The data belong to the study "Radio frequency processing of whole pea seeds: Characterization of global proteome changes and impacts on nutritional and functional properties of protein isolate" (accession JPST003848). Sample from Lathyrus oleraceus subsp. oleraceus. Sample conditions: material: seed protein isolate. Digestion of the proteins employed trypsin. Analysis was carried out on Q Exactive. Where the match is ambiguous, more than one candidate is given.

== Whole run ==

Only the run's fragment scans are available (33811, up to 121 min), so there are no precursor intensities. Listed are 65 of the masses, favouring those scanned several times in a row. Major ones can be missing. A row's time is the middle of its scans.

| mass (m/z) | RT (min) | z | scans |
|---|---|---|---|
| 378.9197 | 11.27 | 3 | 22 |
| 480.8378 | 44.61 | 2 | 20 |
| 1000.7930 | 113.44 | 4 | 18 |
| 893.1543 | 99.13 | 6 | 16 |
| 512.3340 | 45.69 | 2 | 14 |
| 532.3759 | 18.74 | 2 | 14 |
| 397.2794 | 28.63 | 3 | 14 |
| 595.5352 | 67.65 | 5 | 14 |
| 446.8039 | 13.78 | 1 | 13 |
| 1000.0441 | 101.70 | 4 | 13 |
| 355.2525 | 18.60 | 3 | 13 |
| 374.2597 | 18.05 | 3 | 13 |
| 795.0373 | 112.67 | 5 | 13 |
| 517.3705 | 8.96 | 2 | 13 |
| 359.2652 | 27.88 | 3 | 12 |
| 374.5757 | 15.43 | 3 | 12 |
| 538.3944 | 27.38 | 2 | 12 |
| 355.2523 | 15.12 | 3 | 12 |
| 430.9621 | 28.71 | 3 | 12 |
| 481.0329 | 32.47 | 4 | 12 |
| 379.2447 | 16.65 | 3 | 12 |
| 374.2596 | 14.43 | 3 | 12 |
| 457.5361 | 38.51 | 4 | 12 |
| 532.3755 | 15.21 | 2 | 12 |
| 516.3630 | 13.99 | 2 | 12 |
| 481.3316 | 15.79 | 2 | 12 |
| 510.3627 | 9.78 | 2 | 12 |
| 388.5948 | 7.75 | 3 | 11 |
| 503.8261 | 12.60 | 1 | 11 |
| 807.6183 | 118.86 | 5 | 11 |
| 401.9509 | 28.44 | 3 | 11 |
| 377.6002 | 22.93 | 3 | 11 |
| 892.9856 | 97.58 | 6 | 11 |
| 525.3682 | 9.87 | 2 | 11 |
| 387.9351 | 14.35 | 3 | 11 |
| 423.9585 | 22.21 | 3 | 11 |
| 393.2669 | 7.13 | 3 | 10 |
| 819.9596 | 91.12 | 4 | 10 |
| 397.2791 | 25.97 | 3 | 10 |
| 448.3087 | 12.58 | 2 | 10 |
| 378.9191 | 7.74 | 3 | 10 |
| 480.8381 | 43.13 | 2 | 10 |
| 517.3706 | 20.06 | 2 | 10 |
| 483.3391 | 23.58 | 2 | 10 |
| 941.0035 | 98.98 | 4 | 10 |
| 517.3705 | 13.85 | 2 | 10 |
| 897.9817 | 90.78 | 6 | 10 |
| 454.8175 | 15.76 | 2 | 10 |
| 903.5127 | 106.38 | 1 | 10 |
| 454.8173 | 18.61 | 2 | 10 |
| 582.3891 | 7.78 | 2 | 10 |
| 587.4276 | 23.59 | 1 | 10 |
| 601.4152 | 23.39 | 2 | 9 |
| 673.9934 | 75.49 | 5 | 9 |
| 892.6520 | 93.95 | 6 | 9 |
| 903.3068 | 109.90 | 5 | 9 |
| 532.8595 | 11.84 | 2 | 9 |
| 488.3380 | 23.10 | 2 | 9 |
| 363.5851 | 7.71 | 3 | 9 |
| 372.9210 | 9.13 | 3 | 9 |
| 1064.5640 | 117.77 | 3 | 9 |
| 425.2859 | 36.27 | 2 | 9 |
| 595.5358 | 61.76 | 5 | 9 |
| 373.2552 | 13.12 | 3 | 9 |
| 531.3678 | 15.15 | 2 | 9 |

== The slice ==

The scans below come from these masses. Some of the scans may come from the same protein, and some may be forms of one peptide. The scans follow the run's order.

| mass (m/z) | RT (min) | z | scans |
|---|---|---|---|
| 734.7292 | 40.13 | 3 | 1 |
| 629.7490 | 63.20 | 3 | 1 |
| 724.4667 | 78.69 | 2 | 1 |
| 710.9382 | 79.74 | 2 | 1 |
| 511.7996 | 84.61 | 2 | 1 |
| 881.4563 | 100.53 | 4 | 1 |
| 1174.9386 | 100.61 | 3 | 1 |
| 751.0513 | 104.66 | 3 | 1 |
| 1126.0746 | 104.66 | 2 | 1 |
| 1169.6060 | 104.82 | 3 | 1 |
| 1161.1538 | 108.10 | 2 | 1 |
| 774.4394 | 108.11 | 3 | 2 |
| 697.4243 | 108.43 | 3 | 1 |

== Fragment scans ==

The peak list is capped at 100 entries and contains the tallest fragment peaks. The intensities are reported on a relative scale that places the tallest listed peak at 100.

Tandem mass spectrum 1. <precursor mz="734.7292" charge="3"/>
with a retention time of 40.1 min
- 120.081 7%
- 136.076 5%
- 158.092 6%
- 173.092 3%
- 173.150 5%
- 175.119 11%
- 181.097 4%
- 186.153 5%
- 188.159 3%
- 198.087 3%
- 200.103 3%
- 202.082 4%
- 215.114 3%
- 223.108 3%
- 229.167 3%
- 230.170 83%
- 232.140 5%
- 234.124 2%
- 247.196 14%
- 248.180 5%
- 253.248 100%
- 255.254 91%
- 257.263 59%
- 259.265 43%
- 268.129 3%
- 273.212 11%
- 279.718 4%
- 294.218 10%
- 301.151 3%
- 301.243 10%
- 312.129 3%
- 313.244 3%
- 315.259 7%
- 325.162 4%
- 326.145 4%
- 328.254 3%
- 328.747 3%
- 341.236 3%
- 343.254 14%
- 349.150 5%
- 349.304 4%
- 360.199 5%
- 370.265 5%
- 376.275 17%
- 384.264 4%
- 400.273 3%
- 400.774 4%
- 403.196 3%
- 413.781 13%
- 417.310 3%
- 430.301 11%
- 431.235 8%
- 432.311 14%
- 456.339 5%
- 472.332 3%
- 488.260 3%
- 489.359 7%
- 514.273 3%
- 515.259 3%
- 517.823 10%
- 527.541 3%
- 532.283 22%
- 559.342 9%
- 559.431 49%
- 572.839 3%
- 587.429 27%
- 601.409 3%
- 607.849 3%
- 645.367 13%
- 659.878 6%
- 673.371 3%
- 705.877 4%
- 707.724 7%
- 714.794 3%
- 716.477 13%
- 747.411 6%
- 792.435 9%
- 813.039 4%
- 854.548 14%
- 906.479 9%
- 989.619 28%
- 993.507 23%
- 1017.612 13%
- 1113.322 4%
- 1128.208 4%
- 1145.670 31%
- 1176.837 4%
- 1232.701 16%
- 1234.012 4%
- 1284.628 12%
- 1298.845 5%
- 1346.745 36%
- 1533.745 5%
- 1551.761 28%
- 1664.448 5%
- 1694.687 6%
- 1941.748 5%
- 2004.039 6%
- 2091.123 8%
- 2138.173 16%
Top hit: [+229.1629]-K[+229.1629]PM[+15.9949]SYQSNFITAQGR, probability 99%
Source protein: Pectinesterase (KIW84_076417, A0A9D4VWF3)
Matched peaks: 230.170 = tag ion, 559.431 = a1, 1346.745 = b8-64, 1145.670 = b6-64, 1551.761 = y14-64, 587.429 = b1, 993.507 = y9, 532.283 = y5, 1232.701 = b7-64, 854.548 = b4-64, 645.367 = y6, 1017.612 = b5-64, 1284.628 = y11, 175.119 = y1, 294.218 = b1^2+, 906.479 = y8, 792.435 = y7, 431.235 = y4, 120.081 = imm F, 158.092 = y1-17, 232.140 = y2, 136.076 = imm Y, 349.150 = internal-SNF, 360.199 = y3, 705.877 = b8^2+, 215.114 = y2-17, 514.273 = y5-18, 515.259 = y5-17, 301.151 = internal-TAQ

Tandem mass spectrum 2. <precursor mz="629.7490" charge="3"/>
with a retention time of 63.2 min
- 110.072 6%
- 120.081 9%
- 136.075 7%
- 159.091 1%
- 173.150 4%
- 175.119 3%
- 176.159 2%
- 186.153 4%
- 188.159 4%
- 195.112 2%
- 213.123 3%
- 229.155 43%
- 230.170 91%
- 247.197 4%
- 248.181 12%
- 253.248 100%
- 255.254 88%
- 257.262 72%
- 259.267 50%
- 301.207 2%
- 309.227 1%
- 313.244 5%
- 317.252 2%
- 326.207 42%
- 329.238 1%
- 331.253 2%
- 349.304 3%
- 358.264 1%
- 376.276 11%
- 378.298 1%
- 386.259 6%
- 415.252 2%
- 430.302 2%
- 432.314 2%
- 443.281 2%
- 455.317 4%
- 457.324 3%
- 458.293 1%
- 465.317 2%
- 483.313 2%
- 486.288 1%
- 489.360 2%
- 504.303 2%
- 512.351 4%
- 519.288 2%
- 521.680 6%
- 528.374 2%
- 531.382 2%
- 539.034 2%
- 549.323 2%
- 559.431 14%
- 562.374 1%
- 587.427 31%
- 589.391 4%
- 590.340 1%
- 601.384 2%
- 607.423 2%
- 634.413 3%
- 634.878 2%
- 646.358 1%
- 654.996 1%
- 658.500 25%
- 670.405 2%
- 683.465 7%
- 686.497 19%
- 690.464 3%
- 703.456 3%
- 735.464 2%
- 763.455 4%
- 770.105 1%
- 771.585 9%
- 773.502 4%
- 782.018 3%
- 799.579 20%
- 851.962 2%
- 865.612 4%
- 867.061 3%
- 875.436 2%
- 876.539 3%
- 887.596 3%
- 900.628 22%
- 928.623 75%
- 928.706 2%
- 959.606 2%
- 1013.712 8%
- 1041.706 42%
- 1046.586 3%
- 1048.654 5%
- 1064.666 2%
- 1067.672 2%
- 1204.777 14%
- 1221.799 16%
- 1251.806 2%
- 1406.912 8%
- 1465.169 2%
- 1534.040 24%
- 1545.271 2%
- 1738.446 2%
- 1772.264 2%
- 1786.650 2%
Top hit: [+229.1629]-K[+229.1629]VLELYK[+229.1629]PPI, probability 99%
Source protein: glutathione transferase (KIW84_020470, A0A9D4Y5S3)
Matched peaks: 230.170 = tag ion, 928.623 = b4, 229.155 = y2, 326.207 = y3, 1041.706 = b5, 587.427 = b1, 658.500 = a2, 900.628 = a4, 799.579 = b3, 686.497 = b2, 559.431 = a1, 1204.777 = b6, 771.585 = a3, 1013.712 = a5, 683.465 = y4, 136.075 = imm Y, 512.351 = b5-18^2+, 763.455 = internal-ELYK[+229.1629], 634.413 = internal-LYK[+229.1629], 959.606 = y6, 415.252 = y5-17^2+

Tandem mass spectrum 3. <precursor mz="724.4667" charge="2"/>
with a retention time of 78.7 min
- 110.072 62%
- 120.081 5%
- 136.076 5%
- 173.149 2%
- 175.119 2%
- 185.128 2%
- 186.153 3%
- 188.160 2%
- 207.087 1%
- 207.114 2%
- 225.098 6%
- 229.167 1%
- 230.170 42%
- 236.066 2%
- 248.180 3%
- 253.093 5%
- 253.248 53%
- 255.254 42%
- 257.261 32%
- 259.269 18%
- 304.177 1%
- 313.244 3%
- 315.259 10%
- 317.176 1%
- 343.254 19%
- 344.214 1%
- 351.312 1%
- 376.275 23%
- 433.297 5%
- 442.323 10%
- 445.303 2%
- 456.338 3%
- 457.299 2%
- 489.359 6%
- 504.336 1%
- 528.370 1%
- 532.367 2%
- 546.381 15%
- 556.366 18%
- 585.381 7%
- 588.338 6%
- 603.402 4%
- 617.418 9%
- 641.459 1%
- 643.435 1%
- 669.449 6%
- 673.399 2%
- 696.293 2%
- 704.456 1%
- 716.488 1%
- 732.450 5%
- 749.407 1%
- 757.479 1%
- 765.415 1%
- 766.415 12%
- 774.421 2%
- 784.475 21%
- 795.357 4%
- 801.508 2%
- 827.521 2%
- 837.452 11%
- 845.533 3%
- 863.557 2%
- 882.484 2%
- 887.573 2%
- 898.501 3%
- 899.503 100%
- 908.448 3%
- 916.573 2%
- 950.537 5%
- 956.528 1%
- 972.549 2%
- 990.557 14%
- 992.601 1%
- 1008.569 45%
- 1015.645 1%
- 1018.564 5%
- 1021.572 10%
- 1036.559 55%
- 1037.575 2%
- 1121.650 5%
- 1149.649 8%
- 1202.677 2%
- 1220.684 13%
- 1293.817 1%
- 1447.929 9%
Top hit: [+229.1629]-ILEFIAVGK[+229.1629], probability 90%
Source protein: Lon protease homolog, mitochondrial (KIW84_064132, A0A9D4WDI7)
Matched peaks: 230.170 = tag ion, 376.275 = y1, 343.254 = b1, 315.259 = a1, 1447.929 = precursor, 585.381 = b3, 732.450 = b4, 120.081 = imm F, 433.297 = y2, 603.402 = y4, 845.533 = b5, 456.338 = b2, 532.367 = y3, 916.573 = b6, 827.521 = b5-18, 863.557 = y6, 992.601 = y7, 716.488 = y5, 1015.645 = b7, 704.456 = a4

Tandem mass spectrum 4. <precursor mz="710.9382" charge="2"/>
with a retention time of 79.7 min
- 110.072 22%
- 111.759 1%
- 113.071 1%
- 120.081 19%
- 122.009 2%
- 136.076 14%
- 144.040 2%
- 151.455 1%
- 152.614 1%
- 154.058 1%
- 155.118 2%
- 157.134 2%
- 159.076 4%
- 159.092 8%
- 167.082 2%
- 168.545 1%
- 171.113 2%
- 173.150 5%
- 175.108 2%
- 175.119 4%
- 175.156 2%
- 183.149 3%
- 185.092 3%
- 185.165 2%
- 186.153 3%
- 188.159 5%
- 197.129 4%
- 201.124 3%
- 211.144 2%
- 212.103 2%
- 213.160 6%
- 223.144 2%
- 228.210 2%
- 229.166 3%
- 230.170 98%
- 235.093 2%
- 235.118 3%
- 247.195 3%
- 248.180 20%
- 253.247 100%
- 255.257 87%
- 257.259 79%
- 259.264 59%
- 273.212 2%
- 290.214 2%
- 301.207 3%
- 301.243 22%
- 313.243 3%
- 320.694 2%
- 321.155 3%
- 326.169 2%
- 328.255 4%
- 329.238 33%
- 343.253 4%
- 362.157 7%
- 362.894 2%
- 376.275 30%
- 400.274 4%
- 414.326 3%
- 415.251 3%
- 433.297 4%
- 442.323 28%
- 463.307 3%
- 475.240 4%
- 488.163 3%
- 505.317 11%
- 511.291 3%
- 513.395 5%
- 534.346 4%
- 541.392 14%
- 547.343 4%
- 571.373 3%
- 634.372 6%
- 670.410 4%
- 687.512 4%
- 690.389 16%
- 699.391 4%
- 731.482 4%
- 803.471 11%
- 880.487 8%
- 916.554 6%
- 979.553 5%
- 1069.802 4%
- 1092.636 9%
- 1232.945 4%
Top hit: [+229.1629]-VLVC[+45.9877]LIEK[+229.1629], probability 90%
Source protein: glutathione transferase (KIW84_020470, A0A9D4Y5S3)
Matched peaks: 230.170 = tag ion, 329.238 = b1, 376.275 = y1, 442.323 = b2, 301.243 = a1, 690.389 = b4, 541.392 = b3, 803.471 = b5, 505.317 = y2, 1092.636 = y7, 880.487 = y5, 362.157 = internal-LVC[+45.9877], 916.554 = b6, 979.553 = y6, 513.395 = a3, 475.240 = internal-LVC[+45.9877]L, 731.482 = y4, 414.326 = a2

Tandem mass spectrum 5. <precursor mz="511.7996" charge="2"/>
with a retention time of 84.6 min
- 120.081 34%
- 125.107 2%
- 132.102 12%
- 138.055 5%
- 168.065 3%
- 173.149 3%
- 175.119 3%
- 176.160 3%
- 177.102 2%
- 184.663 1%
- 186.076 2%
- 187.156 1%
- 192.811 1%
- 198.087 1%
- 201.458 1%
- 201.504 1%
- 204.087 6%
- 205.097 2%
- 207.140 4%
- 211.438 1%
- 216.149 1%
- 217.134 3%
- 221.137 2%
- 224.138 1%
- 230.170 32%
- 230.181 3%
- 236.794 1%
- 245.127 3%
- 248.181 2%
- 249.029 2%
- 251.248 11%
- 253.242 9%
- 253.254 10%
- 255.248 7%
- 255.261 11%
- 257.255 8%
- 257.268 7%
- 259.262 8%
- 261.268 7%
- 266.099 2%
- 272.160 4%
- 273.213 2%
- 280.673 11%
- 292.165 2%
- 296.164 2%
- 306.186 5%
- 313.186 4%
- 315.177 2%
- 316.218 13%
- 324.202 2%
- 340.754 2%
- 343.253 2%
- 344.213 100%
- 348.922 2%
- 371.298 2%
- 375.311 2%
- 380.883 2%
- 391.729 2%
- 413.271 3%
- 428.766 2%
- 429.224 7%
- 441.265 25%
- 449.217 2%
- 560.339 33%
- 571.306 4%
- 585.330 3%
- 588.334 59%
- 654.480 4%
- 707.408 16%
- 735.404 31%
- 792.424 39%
Top hit: [+229.1629]-NPFFGVL, probability 98%
Source protein: UBA domain-containing protein (KIW84_071891, A0A9D4VJY1)
Matched peaks: 344.213 = b1, 588.334 = b3, 792.424 = b5, 120.081 = imm F, 560.339 = a3, 230.170 = tag ion, 735.404 = b4, 441.265 = b2, 707.408 = a4, 316.218 = a1, 132.102 = y1, 571.306 = b3-17, 217.134 = internal-PF-28, 245.127 = internal-PF, 413.271 = a2, 449.217 = internal-PFFG, 205.097 = internal-FG, 177.102 = internal-FG-28

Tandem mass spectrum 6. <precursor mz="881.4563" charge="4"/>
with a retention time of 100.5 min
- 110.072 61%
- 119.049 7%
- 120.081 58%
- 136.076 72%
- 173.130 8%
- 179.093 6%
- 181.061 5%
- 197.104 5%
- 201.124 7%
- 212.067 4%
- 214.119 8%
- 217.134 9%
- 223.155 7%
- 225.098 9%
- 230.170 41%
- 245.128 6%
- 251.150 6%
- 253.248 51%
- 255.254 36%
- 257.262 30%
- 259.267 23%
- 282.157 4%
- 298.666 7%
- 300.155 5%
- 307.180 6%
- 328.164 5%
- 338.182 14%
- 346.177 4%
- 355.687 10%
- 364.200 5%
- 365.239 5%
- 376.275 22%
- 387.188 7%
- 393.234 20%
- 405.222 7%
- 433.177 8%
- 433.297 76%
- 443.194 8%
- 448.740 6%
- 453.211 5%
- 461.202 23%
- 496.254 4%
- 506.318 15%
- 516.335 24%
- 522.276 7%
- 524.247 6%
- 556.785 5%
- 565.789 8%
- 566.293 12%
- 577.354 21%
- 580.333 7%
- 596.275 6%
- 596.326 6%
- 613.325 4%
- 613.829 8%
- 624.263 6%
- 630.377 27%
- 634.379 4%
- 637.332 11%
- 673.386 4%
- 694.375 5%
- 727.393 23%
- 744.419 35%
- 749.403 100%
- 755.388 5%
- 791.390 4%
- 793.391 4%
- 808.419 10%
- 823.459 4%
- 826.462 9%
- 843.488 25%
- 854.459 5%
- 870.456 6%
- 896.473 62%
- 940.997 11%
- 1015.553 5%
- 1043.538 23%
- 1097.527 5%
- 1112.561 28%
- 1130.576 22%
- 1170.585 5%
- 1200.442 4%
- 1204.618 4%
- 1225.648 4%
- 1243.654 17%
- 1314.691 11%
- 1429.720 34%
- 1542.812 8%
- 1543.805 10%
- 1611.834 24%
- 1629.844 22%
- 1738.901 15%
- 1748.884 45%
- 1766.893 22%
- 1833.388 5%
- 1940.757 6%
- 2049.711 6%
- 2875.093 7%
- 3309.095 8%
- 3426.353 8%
Top hit: [+229.1629]-YLAGDFFSLADLSHLPFTDYIVNNM[+15.9949]GK[+229.1629], probability 99%
Source protein: glutathione transferase (KIW84_020470, A0A9D4Y5S3)
Matched peaks: 749.403 = b5, 433.297 = y2, 136.076 = imm Y, 896.473 = b6, 110.072 = imm H, 120.081 = imm F, 1748.884 = b14-18, 230.170 = tag ion, 744.419 = y5-64, 1429.720 = b11, 1112.561 = b8-18, 630.377 = y4-64, 843.488 = y6-64, 516.335 = y3-64, 1611.834 = b13-18, 1043.538 = b7, 461.202 = internal-PFTD, 376.275 = y1, 1130.576 = b8, 1629.844 = b13, 1766.893 = b14, 577.354 = b3, 393.234 = b1, 1243.654 = b9, 506.318 = b2, 1738.901 = y13-18, 338.182 = internal-LSH, 1314.691 = b10, 808.419 = y5, 1543.805 = b12 13C, 225.098 = internal-SH, 217.134 = internal-PF-28, 1542.812 = b12, 214.119 = internal-VN, 173.130 = internal-SL-28, 223.155 = internal-HL-28, 201.124 = internal-SL, 387.188 = internal-SLAD, 580.333 = y3, 251.150 = internal-HL, 870.456 = y13-17^2+, 245.128 = internal-PF, 624.263 = internal-PFTDY, 694.375 = y4, 328.164 = internal-VNN, 197.104 = internal-SH-28, 365.239 = a1, 1170.585 = b19^2+, 300.155 = internal-LAD, 453.211 = internal-DLSH, 282.157 = y3-17^2+, 1225.648 = b9-18, 346.177 = internal-PFT, 791.390 = y5-17, 634.379 = b4

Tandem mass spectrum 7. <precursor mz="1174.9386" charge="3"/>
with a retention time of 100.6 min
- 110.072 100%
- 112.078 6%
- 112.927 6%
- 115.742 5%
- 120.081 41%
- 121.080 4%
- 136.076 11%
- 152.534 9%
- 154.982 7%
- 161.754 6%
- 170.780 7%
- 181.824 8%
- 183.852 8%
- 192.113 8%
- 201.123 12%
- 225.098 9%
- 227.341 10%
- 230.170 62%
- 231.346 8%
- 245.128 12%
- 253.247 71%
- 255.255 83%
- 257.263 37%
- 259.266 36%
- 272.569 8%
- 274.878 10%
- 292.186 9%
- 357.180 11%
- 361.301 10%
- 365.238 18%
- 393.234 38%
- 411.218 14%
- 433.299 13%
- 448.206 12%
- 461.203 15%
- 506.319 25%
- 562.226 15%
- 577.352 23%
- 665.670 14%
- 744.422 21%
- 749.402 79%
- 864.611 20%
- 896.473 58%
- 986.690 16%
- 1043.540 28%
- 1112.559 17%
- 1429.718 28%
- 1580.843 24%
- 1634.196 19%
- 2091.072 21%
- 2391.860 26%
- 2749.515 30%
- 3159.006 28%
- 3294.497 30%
Same neutral mass as scan 6, in a different charge state and at about the same time. Recurring here: scan 6's b1, b2, b3, b5, b6, b7, b11 and y2.
Top hit: [+229.1629]-YLAGDFFSLADLSHLPFTDYIVNNM[+15.9949]GK[+229.1629], probability 90%
Source protein: glutathione transferase (KIW84_020470, A0A9D4Y5S3)
Matched peaks: 110.072 = imm H, 749.402 = b5, 230.170 = tag ion, 896.473 = b6, 120.081 = imm F, 393.234 = b1, 1429.718 = b11, 1043.540 = b7, 506.319 = b2, 577.352 = b3, 744.422 = y5-64, 365.238 = a1, 1112.559 = b8-18, 461.203 = internal-PFTD, 433.299 = y2, 357.180 = internal-LAGD, 136.076 = imm Y

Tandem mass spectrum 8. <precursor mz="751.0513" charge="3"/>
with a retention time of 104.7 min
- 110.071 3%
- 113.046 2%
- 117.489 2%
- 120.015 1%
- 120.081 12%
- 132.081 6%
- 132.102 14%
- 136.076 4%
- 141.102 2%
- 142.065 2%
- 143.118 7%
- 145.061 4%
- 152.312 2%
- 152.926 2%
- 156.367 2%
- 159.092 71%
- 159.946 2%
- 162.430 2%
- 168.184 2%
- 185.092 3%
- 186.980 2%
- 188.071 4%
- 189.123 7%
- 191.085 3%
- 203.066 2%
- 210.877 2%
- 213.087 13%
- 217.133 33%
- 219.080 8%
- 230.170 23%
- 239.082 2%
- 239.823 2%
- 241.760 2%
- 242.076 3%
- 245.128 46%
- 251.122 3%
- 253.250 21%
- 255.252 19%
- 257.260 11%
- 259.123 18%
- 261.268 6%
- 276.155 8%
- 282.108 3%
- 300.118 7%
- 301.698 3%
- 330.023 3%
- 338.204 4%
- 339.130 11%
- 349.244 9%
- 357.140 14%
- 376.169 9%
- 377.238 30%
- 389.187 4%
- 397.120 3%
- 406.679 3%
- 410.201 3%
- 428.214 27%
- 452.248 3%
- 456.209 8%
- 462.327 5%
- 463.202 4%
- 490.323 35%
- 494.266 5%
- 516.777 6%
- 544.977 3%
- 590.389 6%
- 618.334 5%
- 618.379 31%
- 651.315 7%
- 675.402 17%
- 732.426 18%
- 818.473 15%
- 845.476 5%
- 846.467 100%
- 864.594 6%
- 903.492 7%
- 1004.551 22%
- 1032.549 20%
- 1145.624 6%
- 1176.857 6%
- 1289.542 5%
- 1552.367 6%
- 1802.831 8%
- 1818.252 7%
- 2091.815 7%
Top hit: [+229.1629]-FLQGGNWIPDSGVPFMSGI, probability 99%
Source protein: Pectinesterase (KIW84_076417, A0A9D4VWF3)
Matched peaks: 846.467 = b6, 159.092 = imm W, 245.128 = internal-PF, 490.323 = b2, 217.133 = internal-PF-28, 618.379 = b3, 377.238 = b1, 230.170 = tag ion, 1004.551 = a7, 1032.549 = b7, 732.426 = b5, 675.402 = b4, 818.473 = a6, 357.140 = internal-PDSG, 132.102 = y1, 213.087 = internal-PD, 120.081 = imm F, 349.244 = a1, 376.169 = internal-PFM, 219.080 = internal-MS, 276.155 = y3, 456.209 = internal-PDSGV, 651.315 = y6, 300.118 = internal-PDS, 189.123 = y2, 590.389 = a3, 1145.624 = b8, 462.327 = a2, 145.061 = internal-SG, 463.202 = internal-PFMS, 389.187 = y4-18, 282.108 = internal-PDS-18, 185.092 = internal-PD-28, 191.085 = internal-MS-28, 203.066 = internal-DS

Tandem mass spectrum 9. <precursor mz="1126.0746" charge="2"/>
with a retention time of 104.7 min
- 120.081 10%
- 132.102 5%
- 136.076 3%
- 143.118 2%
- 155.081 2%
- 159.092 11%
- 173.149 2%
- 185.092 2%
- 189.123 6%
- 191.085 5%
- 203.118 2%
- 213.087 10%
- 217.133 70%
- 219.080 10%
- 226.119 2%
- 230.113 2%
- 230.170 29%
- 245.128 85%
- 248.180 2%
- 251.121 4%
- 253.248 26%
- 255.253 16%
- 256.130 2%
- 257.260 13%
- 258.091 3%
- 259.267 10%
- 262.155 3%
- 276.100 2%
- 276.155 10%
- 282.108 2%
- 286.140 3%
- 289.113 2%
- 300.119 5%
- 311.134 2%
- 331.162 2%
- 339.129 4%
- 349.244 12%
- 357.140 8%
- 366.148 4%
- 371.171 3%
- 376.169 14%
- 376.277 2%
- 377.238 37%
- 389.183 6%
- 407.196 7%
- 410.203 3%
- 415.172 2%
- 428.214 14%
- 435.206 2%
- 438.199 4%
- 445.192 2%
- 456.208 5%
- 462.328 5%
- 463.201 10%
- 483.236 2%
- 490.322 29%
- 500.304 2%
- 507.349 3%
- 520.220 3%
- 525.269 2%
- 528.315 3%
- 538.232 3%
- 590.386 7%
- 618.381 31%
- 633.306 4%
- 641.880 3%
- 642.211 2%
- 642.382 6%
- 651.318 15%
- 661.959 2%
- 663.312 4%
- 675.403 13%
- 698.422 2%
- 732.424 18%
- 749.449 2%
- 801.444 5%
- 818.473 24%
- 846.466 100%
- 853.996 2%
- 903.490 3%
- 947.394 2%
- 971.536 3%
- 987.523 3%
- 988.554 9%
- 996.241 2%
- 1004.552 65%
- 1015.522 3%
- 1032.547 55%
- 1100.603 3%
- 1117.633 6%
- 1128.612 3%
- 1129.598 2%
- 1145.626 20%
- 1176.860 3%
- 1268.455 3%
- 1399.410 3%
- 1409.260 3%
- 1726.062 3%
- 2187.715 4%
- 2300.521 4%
The same neutral mass as scan 8, in a different charge state and at about the same time. Recurring here: that scan's b5, b6, b7, b8, y1, y2, y3 and y6.
Top hit: [+229.1629]-FLQGGNWIPDSGVPFMSGI, probability 99%
Source protein: Pectinesterase (KIW84_076417, A0A9D4VWF3)
Matched peaks: 846.466 = b6, 245.128 = internal-PF, 217.133 = internal-PF-28, 1004.552 = a7, 1032.547 = b7, 377.238 = b1, 618.381 = b3, 230.170 = tag ion, 490.322 = b2, 818.473 = a6, 1145.626 = b8, 732.424 = b5, 651.318 = y6, 376.169 = internal-PFM, 675.403 = b4, 349.244 = a1, 159.092 = imm W, 276.155 = y3, 213.087 = internal-PD, 463.201 = internal-PFMS, 219.080 = internal-MS, 120.081 = imm F, 357.140 = internal-PDSG, 590.386 = a3, 407.196 = y4, 389.183 = y4-18, 1117.633 = a8, 189.123 = y2, 456.208 = internal-PDSGV, 300.119 = internal-PDS, 191.085 = internal-MS-28, 132.102 = y1, 462.328 = a2, 366.148 = internal-FMS, 633.306 = y6-18, 258.091 = internal-MSG-18, 1128.612 = b8-17, 1015.522 = b7-17, 520.220 = internal-PFMSG, 276.100 = internal-MSG, 185.092 = internal-PD-28, 415.172 = internal-GGNW, 282.108 = internal-PDS-18

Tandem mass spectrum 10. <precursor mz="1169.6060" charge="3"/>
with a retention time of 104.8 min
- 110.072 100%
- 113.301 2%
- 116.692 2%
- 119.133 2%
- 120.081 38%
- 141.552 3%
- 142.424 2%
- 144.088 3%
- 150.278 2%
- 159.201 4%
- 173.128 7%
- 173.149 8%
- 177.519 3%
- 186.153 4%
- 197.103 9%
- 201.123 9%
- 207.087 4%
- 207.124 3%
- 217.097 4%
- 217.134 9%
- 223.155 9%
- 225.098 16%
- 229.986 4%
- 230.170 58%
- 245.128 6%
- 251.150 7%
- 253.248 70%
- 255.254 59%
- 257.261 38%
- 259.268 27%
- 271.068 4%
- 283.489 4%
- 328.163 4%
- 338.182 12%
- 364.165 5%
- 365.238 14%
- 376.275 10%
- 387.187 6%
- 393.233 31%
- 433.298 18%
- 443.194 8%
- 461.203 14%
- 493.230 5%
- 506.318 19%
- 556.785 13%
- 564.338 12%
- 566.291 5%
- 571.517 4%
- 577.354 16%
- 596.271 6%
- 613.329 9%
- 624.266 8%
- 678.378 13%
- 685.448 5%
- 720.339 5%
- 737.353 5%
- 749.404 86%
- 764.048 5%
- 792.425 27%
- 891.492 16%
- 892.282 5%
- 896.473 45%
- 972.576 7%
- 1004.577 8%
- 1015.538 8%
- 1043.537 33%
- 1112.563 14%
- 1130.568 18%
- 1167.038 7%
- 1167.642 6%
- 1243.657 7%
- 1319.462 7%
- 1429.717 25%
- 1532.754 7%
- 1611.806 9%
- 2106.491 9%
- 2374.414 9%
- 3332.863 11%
Relative to scan 7, the neutral mass is about 16.00 Da lighter. Recurring here: scan 7's b1, b2, b3, b5, b6, b7, b11 and y2.
Top hit: [+229.1629]-YLAGDFFSLADLSHLPFTDYIVNNMGK[+229.1629], probability 99%
Source protein: glutathione transferase (KIW84_020470, A0A9D4Y5S3)
Matched peaks: 110.072 = imm H, 749.404 = b5, 230.170 = tag ion, 896.473 = b6, 120.081 = imm F, 1043.537 = b7, 393.233 = b1, 792.425 = y5, 1429.717 = b11, 506.318 = b2, 433.298 = y2, 1130.568 = b8, 891.492 = y6, 577.354 = b3, 225.098 = internal-SH, 461.203 = internal-PFTD, 365.238 = a1, 1112.563 = b8-18, 678.378 = y4, 564.338 = y3, 338.182 = internal-LSH, 376.275 = y1, 223.155 = internal-HL-28, 197.103 = internal-SH-28, 217.134 = internal-PF-28, 201.123 = internal-SL, 1004.577 = y7, 624.266 = internal-PFTDY, 173.128 = internal-SL-28, 1243.657 = b9, 251.150 = internal-HL, 1167.642 = y8, 245.128 = internal-PF, 387.187 = internal-SLAD, 737.353 = internal-PFTDYI, 493.230 = internal-TDYI, 207.087 = internal-SH-18, 328.163 = internal-VNN

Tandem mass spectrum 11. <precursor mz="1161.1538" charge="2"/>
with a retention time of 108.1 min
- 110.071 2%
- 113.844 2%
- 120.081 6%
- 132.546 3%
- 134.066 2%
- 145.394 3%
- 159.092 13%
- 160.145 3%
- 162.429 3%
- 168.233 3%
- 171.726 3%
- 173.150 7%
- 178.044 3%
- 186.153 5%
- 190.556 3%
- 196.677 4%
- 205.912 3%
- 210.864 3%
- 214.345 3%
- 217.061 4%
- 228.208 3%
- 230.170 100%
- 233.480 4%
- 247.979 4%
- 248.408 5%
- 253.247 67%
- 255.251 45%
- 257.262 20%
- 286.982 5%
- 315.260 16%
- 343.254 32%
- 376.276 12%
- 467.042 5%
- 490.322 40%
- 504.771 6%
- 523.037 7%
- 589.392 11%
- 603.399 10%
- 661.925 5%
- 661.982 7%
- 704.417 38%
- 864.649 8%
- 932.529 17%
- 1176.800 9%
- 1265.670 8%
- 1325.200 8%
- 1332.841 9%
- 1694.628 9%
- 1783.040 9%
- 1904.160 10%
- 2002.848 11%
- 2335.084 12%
Top hit: [+229.1629]-IFVDIDWISDVWLNK[+229.1629], probability 99%
Source protein: DUF7733 domain-containing protein (KIW84_051905, A0A9D4WNB4)
Matched peaks: 230.170 = tag ion, 490.322 = b2, 704.417 = b4, 343.254 = b1, 932.529 = b6, 315.260 = a1, 159.092 = imm W, 376.276 = y1, 589.392 = b3, 603.399 = y3, 120.081 = imm F

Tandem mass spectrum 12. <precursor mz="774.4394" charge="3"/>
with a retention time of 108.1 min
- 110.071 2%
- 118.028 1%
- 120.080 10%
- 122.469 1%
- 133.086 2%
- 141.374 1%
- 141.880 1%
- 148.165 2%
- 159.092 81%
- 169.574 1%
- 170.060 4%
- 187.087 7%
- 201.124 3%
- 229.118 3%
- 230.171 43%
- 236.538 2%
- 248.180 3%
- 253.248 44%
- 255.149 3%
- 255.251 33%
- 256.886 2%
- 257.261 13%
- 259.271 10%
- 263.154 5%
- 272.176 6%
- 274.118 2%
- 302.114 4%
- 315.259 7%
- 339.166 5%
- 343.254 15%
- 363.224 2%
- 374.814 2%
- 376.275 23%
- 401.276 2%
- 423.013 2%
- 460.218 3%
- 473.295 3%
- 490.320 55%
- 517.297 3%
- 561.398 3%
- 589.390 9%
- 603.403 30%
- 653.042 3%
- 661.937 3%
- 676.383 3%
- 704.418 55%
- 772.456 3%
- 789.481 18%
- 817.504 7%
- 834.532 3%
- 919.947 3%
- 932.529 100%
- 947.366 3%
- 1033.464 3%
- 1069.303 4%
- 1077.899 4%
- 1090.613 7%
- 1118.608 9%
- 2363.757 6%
The same neutral mass as scan 11, at another charge and at about the same time. Recurring here: scan 11's b1, b2, b3, b4, b6, y1 and y3.
Top hit: [+229.1629]-IFVDIDWISDVWLNK[+229.1629], probability 99%
Source protein: DUF7733 domain-containing protein (KIW84_051905, A0A9D4WNB4)
Matched peaks: 932.529 = b6, 159.092 = imm W, 490.320 = b2, 704.418 = b4, 230.171 = tag ion, 603.403 = y3, 376.275 = y1, 789.481 = y4, 343.254 = b1, 120.080 = imm F, 1118.608 = b7, 589.390 = b3, 1090.613 = y7, 817.504 = b5, 315.259 = a1, 302.114 = internal-DW, 201.124 = internal-IS, 473.295 = y2-17, 772.456 = y4-17, 561.398 = a3, 229.118 = internal-DI, 274.118 = internal-DW-28

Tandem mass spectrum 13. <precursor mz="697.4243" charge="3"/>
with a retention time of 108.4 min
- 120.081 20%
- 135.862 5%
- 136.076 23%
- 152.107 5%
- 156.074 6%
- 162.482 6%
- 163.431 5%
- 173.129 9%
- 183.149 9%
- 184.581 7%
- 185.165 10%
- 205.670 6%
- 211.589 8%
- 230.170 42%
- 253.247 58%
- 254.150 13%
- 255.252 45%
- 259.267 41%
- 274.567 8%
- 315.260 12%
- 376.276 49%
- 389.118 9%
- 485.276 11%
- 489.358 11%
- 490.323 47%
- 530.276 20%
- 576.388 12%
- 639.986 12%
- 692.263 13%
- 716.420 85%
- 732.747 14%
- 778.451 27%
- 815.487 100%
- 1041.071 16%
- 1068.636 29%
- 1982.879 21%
Top hit: [+229.1629]-LFPEVIASILSDSLK[+229.1629], probability 98%
Source protein: protein-serine/threonine phosphatase (KIW84_046449, A0A9D5AVK2)
Matched peaks: 815.487 = b5, 716.420 = b4, 376.276 = y1, 490.323 = b2, 230.170 = tag ion, 1068.636 = b8-18, 778.451 = y5, 120.081 = imm F, 315.260 = a1, 576.388 = y3, 489.358 = y2

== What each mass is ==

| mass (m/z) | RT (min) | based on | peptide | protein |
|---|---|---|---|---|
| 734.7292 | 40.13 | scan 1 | [+229.1629]-K[+229.1629]PM[+15.9949]SYQSNFITAQGR | Pectinesterase (A0A9D4VWF3) |
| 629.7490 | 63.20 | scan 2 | [+229.1629]-K[+229.1629]VLELYK[+229.1629]PPI | glutathione transferase (A0A9D4Y5S3) |
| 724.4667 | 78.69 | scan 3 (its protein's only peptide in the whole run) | [+229.1629]-ILEFIAVGK[+229.1629] | Lon protease homolog, mitochondrial (A0A9D4WDI7) (rests on one peptide) |
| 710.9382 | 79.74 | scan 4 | [+229.1629]-VLVC[+45.9877]LIEK[+229.1629] | glutathione transferase (A0A9D4Y5S3) |
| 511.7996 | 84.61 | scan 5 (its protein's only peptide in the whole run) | [+229.1629]-NPFFGVL | UBA domain-containing protein (A0A9D4VJY1) (rests on one peptide) |
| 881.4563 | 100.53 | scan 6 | [+229.1629]-YLAGDFFSLADLSHLPFTDYIVNNM[+15.9949]GK[+229.1629] | glutathione transferase (A0A9D4Y5S3) |
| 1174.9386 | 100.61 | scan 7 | [+229.1629]-YLAGDFFSLADLSHLPFTDYIVNNM[+15.9949]GK[+229.1629] | glutathione transferase (A0A9D4Y5S3) |
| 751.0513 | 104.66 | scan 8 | [+229.1629]-FLQGGNWIPDSGVPFMSGI | Pectinesterase (A0A9D4VWF3) |
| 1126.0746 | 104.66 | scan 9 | [+229.1629]-FLQGGNWIPDSGVPFMSGI | Pectinesterase (A0A9D4VWF3) |
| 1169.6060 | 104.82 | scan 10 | [+229.1629]-YLAGDFFSLADLSHLPFTDYIVNNMGK[+229.1629] | glutathione transferase (A0A9D4Y5S3) |
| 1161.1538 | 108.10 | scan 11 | [+229.1629]-IFVDIDWISDVWLNK[+229.1629] | DUF7733 domain-containing protein (A0A9D4WNB4) |
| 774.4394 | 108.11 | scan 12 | [+229.1629]-IFVDIDWISDVWLNK[+229.1629] | DUF7733 domain-containing protein (A0A9D4WNB4) |
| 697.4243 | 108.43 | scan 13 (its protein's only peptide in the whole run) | [+229.1629]-LFPEVIASILSDSLK[+229.1629] | protein-serine/threonine phosphatase (A0A9D5AVK2) (rests on one peptide) |

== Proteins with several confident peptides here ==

- Scans 1, 8 and 9: 2 peptides of Pectinesterase (KIW84_076417, A0A9D4VWF3). These scans cover residues 347-361 and 472-490 of its 490 residues.
- Scans 2, 4, 6, 7 and 10: 3 peptides of glutathione transferase (KIW84_020470, A0A9D4Y5S3). These scans cover residues 16-23, 156-182 and 207-216 of its 216 residues.